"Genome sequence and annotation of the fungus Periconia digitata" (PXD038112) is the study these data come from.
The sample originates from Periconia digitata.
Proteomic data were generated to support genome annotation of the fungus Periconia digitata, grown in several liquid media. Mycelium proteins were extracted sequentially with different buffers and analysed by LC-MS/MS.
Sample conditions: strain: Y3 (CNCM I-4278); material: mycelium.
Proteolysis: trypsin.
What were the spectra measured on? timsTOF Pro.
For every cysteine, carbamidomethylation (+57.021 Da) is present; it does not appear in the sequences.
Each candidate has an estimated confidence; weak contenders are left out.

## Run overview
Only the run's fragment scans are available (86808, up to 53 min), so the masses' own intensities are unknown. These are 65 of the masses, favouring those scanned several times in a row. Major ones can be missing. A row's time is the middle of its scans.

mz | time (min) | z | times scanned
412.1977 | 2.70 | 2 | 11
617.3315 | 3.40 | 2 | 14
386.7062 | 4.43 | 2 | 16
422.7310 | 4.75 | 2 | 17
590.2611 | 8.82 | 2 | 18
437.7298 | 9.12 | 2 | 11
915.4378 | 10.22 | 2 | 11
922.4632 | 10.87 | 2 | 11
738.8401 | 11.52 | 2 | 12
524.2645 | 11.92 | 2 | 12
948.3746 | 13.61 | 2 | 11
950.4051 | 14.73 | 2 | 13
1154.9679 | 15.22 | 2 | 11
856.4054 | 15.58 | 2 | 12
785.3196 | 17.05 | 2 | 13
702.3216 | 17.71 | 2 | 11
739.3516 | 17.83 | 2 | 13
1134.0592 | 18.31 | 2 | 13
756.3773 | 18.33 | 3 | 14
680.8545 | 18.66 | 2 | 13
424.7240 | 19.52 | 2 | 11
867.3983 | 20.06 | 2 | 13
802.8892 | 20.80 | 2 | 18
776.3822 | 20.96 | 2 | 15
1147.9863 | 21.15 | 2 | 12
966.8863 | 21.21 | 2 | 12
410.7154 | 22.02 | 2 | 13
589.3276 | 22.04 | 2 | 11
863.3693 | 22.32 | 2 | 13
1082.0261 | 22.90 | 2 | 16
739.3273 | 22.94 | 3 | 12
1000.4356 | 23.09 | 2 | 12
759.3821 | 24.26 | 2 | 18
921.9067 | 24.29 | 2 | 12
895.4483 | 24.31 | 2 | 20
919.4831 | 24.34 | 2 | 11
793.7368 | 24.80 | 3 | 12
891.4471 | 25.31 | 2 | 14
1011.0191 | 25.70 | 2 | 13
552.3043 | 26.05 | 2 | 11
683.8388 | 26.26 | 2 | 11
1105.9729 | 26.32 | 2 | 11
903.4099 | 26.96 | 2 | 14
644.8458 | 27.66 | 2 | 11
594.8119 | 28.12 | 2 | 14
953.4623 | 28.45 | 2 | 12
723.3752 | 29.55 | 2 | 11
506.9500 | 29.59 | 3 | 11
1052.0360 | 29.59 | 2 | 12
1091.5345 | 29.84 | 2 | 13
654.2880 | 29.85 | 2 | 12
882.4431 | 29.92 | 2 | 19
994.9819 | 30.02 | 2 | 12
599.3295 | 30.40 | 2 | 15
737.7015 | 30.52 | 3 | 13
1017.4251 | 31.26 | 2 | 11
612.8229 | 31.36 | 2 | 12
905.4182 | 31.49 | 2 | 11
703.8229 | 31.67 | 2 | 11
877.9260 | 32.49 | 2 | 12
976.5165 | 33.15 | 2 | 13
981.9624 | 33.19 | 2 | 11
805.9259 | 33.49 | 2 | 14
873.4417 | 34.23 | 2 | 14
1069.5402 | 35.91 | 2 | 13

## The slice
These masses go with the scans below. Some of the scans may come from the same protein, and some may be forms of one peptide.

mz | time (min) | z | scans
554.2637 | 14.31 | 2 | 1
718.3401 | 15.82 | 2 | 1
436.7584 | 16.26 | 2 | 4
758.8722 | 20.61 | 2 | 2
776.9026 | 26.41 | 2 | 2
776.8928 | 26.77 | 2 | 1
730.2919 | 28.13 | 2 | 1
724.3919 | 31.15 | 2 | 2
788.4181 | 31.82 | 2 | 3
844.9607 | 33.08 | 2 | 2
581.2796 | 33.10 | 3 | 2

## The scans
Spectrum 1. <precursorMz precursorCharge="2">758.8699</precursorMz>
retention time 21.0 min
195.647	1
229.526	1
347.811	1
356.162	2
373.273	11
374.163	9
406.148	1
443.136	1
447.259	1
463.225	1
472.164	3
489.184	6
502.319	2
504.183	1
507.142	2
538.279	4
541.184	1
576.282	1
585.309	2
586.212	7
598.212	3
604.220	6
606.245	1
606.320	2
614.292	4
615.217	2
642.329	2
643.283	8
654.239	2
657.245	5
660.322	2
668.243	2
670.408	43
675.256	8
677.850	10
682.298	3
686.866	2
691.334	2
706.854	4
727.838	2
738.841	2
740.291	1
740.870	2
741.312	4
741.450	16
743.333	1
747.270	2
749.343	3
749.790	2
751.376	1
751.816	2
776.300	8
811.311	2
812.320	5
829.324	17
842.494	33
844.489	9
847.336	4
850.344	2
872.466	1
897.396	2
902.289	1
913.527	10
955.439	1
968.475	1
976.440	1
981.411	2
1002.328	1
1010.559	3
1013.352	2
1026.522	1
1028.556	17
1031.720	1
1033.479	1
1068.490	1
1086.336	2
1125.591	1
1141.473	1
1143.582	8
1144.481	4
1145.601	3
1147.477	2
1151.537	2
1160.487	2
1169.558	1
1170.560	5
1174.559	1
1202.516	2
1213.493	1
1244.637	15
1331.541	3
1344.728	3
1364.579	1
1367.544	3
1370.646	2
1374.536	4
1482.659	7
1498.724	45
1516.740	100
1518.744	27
Explained peaks:
356.162 → b4-H2O
373.273 → y3
374.163 → b4
472.164 → b5-NH3
489.184 → b5
502.319 → y4
586.212 → b6-H2O
604.220 → b6
657.245 → b7-H2O
670.408 → y6
675.256 → b7
677.850 → y13-H2O(2+)
706.854 → y14-NH3(2+)
741.450 → y7
776.300 → b8
829.324 → b9-H2O
842.494 → y8
847.336 → b9
913.527 → y9
1010.559 → y10-H2O
1028.556 → y10
1125.591 → y11-H2O
1143.582 → y11
1144.481 → b12
1244.637 → y12
1370.646 → b14
1516.740 → parent
Best candidate: SGQTDDATAPAEIIK
Certainty: 99%
Protein: C2H2-type domain-containing protein (PDIGIT_LOCUS13778, A0A9W4XYV7)

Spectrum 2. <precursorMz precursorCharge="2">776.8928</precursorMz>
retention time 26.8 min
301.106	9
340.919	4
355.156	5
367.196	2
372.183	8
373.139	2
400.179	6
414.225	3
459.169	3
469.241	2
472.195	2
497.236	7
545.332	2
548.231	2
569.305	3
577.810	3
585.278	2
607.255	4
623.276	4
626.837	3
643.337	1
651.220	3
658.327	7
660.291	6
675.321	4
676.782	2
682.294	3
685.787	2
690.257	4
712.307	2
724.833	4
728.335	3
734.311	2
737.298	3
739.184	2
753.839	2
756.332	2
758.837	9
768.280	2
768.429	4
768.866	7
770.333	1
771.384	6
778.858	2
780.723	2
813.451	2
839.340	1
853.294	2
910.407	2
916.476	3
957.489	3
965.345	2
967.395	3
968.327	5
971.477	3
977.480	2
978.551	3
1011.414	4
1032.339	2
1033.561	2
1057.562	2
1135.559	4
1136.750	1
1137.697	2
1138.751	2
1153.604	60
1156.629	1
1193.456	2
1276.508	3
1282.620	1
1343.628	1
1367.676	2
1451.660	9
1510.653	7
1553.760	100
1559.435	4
Explained peaks:
372.183 → a4
400.179 → b4
469.241 → a5
497.236 → b5
626.837 → y11(2+)
643.337 → y5
771.384 → y6
957.489 → y8
1153.604 → y10
1367.676 → y12
Best candidate: GQDVPVSVQQGWPR
Certainty: 60%
Close rivals: none of these (40%)
Protein: Importin N-terminal domain-containing protein (PDIGIT_LOCUS13461, A0A9W4USR1), if the peptide is right

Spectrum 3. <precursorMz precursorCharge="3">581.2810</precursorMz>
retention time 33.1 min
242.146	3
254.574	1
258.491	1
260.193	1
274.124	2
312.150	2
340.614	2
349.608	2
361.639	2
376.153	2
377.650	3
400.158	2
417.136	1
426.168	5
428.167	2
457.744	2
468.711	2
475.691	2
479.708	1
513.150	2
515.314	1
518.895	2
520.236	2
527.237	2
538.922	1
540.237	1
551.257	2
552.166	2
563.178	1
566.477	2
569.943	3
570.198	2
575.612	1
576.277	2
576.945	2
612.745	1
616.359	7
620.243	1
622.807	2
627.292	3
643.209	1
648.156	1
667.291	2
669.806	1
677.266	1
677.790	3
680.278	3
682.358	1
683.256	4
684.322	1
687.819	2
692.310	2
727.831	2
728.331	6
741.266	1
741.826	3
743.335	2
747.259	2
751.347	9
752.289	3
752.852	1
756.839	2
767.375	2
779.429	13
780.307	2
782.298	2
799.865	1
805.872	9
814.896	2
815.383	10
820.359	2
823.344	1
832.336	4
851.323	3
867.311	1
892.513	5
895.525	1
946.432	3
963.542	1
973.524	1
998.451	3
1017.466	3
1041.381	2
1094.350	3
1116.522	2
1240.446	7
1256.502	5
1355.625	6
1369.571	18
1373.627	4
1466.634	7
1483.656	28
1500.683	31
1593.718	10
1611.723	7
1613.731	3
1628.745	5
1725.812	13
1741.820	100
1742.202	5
Explained peaks:
242.146 → b2
260.193 → y2
520.236 → internal LYEN
552.166 → b4
575.612 → parent-NH3(3+)
616.359 → y5
779.429 → y6
805.872 → y13-H2O(2+)
892.513 → y7
963.542 → y8
1355.625 → y11-NH3
1369.571 → b11
1483.656 → y12-NH3
1500.683 → y12
1611.723 → y13-NH3
1628.745 → y13
1741.820 → parent
Best candidate: LQQEQVALYENLIK + an iron(III) ion in place of three protons (+52.911 Da) (site open)
Certainty: 90%
Protein: Importin N-terminal domain-containing protein (PDIGIT_LOCUS13461, A0A9W4USR1)

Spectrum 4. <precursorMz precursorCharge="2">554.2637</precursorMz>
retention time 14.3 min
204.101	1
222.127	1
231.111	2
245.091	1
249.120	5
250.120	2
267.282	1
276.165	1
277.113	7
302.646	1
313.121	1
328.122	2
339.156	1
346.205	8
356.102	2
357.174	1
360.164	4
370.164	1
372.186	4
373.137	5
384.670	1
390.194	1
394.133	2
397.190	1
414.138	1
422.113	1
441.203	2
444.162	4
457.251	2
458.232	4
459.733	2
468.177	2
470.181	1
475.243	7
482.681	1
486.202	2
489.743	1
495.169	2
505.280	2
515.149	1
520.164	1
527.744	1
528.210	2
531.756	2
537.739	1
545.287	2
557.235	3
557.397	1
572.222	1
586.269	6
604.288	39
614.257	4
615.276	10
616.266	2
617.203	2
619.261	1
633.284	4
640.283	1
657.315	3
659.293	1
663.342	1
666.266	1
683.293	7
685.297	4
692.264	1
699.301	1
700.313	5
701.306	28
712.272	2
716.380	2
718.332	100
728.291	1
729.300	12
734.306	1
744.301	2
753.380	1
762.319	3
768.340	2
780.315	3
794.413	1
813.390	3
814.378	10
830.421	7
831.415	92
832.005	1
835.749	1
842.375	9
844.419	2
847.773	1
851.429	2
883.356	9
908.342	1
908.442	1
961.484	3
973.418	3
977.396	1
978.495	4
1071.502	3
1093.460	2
Explained peaks:
249.120 → a2
277.113 → b2
302.646 → y5(2+)
346.205 → y3
357.174 → internal LNE
372.186 → b3-H2O
390.194 → b3
458.232 → y4-NH3
475.243 → y4
489.743 → y8(2+)
586.269 → y5-H2O
604.288 → y5
615.276 → b5-H2O
616.266 → b5-NH3
633.284 → b5
700.313 → y6-H2O
701.306 → y6-NH3
718.332 → y6
744.301 → b6-H2O
762.319 → b6
813.390 → y7-H2O
814.378 → y7-NH3
831.415 → y7
978.495 → y8
Best candidate: EFLNEEAQK
Certainty: 99%
Protein: Importin N-terminal domain-containing protein (PDIGIT_LOCUS13461, A0A9W4USR1)

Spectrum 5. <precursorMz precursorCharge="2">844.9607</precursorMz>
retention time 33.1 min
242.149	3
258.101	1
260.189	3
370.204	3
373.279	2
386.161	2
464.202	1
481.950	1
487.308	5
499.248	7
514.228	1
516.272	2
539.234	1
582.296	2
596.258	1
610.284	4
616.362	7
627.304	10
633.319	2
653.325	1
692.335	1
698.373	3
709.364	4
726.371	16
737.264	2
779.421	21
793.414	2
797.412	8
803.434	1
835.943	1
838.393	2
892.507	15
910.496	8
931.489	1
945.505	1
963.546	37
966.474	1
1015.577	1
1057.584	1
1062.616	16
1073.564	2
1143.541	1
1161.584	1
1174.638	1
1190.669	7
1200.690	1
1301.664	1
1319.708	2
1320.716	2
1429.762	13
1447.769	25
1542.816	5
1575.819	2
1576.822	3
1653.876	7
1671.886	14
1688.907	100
Compared with scan 3, the neutral mass is about 52.91 Da lighter. The peaks in common include that scan's b2, y5, y6, y7 and y8. Shifted by that mass: that scan's b4 to 499.248, y12 to 1447.769, y13 to 1575.819.
Explained peaks:
242.149 → b2
370.204 → b3
373.279 → y3
499.248 → b4
610.284 → b5-NH3
616.362 → y5
627.304 → b5
726.371 → b6
779.421 → y6
797.412 → b7
835.943 → parent-H2O(2+)
892.507 → y7
910.496 → b8
963.546 → y8
1062.616 → y9
1073.564 → b9
1190.669 → y10
1319.708 → y11
1320.716 → y11 iso1
1429.762 → y12-H2O
1447.769 → y12
1542.816 → b13
1575.819 → y13
1576.822 → y13 iso1
1688.907 → parent
Best candidate: LQQEQVALYENLIK
Certainty: 99%
Protein: Importin N-terminal domain-containing protein (PDIGIT_LOCUS13461, A0A9W4USR1)

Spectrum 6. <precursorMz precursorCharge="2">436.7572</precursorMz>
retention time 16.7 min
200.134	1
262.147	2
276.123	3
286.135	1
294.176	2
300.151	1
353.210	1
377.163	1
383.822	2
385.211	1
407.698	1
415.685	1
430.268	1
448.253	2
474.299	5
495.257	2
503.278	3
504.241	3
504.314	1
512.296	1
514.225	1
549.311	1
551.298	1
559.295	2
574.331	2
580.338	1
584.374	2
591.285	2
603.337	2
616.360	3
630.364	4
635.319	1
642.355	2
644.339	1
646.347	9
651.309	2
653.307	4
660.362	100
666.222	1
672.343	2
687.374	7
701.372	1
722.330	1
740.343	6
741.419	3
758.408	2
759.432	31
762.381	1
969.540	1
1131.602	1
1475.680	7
Explained peaks:
262.147 → y2
286.135 → internal VGE
300.151 → internal GEL
474.299 → y4
512.296 → b5
603.337 → y5
642.355 → y6-H2O
660.362 → y6
741.419 → y7-H2O
759.432 → y7
Best candidate: IVGELVSR
Certainty: 99%
Protein: Importin N-terminal domain-containing protein (PDIGIT_LOCUS13461, A0A9W4USR1)

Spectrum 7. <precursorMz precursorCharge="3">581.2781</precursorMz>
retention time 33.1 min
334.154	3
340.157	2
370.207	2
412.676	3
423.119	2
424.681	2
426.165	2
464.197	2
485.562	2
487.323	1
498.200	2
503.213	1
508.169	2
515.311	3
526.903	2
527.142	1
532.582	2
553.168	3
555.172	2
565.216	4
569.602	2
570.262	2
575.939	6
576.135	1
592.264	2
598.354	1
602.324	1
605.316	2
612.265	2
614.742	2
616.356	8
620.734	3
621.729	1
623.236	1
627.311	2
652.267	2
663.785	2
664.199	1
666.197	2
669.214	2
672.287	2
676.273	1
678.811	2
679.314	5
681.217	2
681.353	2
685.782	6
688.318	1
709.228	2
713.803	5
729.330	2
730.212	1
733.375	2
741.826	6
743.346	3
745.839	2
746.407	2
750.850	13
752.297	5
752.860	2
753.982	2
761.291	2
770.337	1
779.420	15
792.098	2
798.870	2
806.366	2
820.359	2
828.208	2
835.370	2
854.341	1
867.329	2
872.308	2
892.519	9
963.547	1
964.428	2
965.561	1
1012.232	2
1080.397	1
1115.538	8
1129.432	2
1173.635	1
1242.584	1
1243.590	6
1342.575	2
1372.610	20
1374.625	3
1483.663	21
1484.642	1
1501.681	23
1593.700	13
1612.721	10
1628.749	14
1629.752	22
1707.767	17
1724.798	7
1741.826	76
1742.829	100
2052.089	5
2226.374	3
Same neutral mass and time as scan 3, whose y5, y6, y7, y8 and y13 recur. So this is probably the same peptide, although on its own this scan gives no match.
Explained peaks: none
Best candidate: unknown

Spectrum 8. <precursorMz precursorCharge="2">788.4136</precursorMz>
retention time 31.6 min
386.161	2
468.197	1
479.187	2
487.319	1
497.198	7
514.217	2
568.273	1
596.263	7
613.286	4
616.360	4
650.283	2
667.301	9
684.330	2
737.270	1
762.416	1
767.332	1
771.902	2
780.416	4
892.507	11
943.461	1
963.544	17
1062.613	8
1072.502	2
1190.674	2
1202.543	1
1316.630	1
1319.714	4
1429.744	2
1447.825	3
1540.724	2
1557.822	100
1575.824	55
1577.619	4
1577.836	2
Relative to scan 5, this peptide measures about 113.09 Da lighter. Shared peaks include scan 5's y5, y7, y8, y9, y10 and y11. Shifted by that mass: that scan's b4 to 386.161 (b3 here), b5 to 514.217 (b4 here), b6 to 613.286 (b5 here), b7 to 684.330 (b6 here), b13 to 1429.744 (b12 here).
Explained peaks:
386.161 → b3
487.319 → y4
497.198 → b4-NH3
514.217 → b4
596.263 → b5-NH3
613.286 → b5
616.360 → y5
667.301 → b6-NH3
684.330 → b6
762.416 → y6-NH3
892.507 → y7
943.461 → b8-NH3
963.544 → y8
1062.613 → y9
1072.502 → b9-NH3
1190.674 → y10
1316.630 → b11
1319.714 → y11
1429.744 → b12
1575.824 → parent
Best candidate: QQEQVALYENLIK
Certainty: 99%
Protein: Importin N-terminal domain-containing protein (PDIGIT_LOCUS13461, A0A9W4USR1)

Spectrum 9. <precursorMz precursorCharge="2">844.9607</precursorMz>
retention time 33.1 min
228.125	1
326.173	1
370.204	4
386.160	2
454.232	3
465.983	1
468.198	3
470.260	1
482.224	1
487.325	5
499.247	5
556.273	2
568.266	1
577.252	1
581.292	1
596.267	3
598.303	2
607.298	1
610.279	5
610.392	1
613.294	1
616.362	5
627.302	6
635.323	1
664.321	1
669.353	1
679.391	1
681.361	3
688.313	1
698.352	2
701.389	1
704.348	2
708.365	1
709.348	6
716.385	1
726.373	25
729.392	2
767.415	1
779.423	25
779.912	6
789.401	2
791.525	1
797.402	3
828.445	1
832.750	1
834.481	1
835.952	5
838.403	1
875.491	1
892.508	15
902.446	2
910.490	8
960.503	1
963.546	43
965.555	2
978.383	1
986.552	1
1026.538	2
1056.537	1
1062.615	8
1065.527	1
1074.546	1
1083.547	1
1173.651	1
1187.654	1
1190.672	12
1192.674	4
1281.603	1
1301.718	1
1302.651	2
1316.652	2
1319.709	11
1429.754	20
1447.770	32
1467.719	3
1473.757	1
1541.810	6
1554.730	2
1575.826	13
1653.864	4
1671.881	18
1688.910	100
The same precursor as scan 5 and at about the same time. Shared peaks include scan 5's y6, y7, y8, y9, y10, y11, y12 and y13.
Explained peaks:
370.204 → b3
470.260 → internal ENLI
482.224 → b4-NH3
487.325 → y4
499.247 → b4
610.279 → b5-NH3
616.362 → y5
627.302 → b5
708.365 → b6-H2O
709.348 → b6-NH3
726.373 → b6
779.423 → y6
779.912 → y13-NH3(2+)
797.402 → b7
835.952 → parent-H2O(2+)
875.491 → y7-NH3
892.508 → y7
910.490 → b8
963.546 → y8
1056.537 → b9-NH3
1062.615 → y9
1173.651 → y10-NH3
1190.672 → y10
1301.718 → y11-H2O
1316.652 → b11
1319.709 → y11
1429.754 → y12-H2O
1447.770 → y12
1575.826 → y13
1688.910 → parent
Best candidate: LQQEQVALYENLIK
Certainty: 99%
Protein: Importin N-terminal domain-containing protein (PDIGIT_LOCUS13461, A0A9W4USR1)

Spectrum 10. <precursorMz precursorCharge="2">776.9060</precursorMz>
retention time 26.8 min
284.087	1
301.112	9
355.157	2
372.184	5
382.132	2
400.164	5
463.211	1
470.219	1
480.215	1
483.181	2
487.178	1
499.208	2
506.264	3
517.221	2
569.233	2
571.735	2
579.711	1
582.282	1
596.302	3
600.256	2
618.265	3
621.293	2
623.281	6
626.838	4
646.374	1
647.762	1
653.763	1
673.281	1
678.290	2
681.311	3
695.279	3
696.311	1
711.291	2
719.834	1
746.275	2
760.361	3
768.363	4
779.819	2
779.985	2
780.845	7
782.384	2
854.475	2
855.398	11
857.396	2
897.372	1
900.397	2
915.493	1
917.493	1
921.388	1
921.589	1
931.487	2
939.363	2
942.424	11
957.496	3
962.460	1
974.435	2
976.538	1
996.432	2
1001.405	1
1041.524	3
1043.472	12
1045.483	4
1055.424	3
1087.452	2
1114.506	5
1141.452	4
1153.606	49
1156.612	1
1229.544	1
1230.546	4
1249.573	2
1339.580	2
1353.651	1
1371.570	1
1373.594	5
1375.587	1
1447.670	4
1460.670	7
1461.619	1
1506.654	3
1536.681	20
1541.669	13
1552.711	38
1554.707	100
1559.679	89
Explained peaks: none
Best candidate: unassigned

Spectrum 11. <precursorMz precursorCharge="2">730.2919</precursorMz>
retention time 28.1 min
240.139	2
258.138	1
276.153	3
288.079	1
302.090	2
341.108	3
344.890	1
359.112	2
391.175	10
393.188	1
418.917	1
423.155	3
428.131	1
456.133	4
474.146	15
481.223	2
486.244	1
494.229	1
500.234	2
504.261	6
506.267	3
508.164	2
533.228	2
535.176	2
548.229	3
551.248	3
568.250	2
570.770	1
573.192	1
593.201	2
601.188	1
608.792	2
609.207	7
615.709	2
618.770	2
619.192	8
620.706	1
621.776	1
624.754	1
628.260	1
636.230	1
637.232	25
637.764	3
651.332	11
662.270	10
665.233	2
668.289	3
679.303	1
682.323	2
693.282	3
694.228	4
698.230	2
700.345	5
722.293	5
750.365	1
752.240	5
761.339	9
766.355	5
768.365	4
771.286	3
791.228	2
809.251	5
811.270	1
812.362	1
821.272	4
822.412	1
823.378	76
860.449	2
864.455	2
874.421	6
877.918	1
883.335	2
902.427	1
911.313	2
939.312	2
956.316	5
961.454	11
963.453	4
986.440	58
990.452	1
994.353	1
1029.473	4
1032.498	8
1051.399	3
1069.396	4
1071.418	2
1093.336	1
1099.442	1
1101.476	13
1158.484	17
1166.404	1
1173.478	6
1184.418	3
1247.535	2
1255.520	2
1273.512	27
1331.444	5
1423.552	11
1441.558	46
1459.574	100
Explained peaks:
258.138 → y2-H2O
276.153 → y2
288.079 → internal DGD
302.090 → b3
341.108 → b4-H2O
359.112 → b4
391.175 → y3
456.133 → b5-H2O
474.146 → b5
486.244 → y4-H2O
504.261 → y4
619.192 → b6-H2O
628.260 → y11-H2O(2+)
651.332 → y5
694.228 → b7
766.355 → y6
791.228 → b8-H2O
809.251 → b8
823.378 → y7
956.316 → b9
986.440 → y8
1051.399 → b10-H2O
1069.396 → b10
1101.476 → y9
1158.484 → y10
1166.404 → b11-H2O
1184.418 → b11
1255.520 → y11-H2O
1273.512 → y11
1459.574 → parent
Best candidate: GEDGDYGDFLDEK
Certainty: 99%
Protein: Importin N-terminal domain-containing protein (PDIGIT_LOCUS13461, A0A9W4USR1)

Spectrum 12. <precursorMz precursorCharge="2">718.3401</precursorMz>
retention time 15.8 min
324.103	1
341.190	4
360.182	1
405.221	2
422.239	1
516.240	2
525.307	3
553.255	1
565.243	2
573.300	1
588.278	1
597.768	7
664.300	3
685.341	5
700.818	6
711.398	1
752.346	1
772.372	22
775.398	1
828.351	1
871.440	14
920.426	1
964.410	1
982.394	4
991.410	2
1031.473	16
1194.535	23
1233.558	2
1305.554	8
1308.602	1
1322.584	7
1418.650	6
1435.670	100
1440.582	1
Explained peaks:
341.190 → y3
516.240 → y9(2+)
525.307 → y5
565.243 → b4
597.768 → y10(2+)
664.300 → b5
685.341 → y6
772.372 → y7
871.440 → y8
964.410 → b8-H2O
982.394 → b8
1031.473 → y9
1194.535 → y10
1305.554 → y11-NH3
1322.584 → y11
1435.670 → parent
Best candidate: LQYCVSCAIHGK
Certainty: 99%
Protein: 40S ribosomal protein S26 (PDIGIT_LOCUS11608, A0A9W4XS02)

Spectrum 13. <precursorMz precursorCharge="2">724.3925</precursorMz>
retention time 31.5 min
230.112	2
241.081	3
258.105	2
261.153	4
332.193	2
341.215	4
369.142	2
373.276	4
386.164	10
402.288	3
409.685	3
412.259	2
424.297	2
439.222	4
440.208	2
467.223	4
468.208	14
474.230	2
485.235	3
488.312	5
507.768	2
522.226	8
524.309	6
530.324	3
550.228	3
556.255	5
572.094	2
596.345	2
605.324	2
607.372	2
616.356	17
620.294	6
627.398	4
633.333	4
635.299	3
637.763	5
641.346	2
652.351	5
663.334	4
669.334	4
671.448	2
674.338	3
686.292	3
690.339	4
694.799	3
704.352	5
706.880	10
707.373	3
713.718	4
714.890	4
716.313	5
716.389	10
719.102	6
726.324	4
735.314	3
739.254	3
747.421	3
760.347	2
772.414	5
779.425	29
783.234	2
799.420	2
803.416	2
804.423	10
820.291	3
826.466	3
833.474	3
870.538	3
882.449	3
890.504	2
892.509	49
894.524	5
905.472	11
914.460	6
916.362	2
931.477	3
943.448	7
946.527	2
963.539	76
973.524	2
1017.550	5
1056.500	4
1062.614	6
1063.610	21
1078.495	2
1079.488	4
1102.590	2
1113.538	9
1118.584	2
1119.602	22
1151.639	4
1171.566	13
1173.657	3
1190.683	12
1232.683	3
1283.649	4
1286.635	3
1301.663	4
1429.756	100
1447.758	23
Relative to scan 8, this peptide measures about 128.04 Da lighter. Shared peaks include that scan's y5, y7, y8, y9 and y10. Shifted by that mass: scan 8's b5 to 485.235 (b4 here).
Explained peaks:
230.112 → a2
241.081 → b2-NH3
258.105 → b2
341.215 → internal NLI
369.142 → b3-NH3
373.276 → y3
386.164 → b3
467.223 → b4-H2O
468.208 → b4-NH3
485.235 → b4
616.356 → y5
779.425 → y6
892.509 → y7
943.448 → b8-H2O
946.527 → y8-NH3
963.539 → y8
1062.614 → y9
1171.566 → b10-NH3
1173.657 → y10-NH3
1190.683 → y10
1283.649 → b11-H2O
1301.663 → b11
Best candidate: QEQVALYENLIK
Certainty: 99%
Protein: Importin N-terminal domain-containing protein (PDIGIT_LOCUS13461, A0A9W4USR1)

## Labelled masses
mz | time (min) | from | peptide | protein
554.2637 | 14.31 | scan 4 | EFLNEEAQK | Importin N-terminal domain-containing protein (A0A9W4USR1)
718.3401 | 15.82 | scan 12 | LQYCVSCAIHGK | 40S ribosomal protein S26 (A0A9W4XS02)
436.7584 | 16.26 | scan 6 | IVGELVSR | Importin N-terminal domain-containing protein (A0A9W4USR1)
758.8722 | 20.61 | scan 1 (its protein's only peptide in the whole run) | SGQTDDATAPAEIIK | C2H2-type domain-containing protein (A0A9W4XYV7) (rests on one peptide)
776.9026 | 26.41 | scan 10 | not assigned | -
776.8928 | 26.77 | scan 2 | GQDVPVSVQQGWPR (uncertain) | Importin N-terminal domain-containing protein (A0A9W4USR1), if the peptide is right
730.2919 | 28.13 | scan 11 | GEDGDYGDFLDEK | Importin N-terminal domain-containing protein (A0A9W4USR1)
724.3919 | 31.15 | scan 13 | QEQVALYENLIK | Importin N-terminal domain-containing protein (A0A9W4USR1)
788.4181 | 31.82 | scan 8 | QQEQVALYENLIK | Importin N-terminal domain-containing protein (A0A9W4USR1)
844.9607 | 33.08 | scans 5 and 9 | LQQEQVALYENLIK | Importin N-terminal domain-containing protein (A0A9W4USR1)
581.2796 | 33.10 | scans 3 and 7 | LQQEQVALYENLIK with an iron(III) ion in place of three protons (+52.911 Da); the site is not settled | Importin N-terminal domain-containing protein (A0A9W4USR1)

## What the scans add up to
- Scans 3, 4, 5, 6, 8, 9, 11 and 13: 6 peptides of Importin N-terminal domain-containing protein (PDIGIT_LOCUS13461, A0A9W4USR1). These scans cover residues 599-606, 611-623, 945-953 and 991-1004 of its 1050 residues. Scan 2 may belong here too.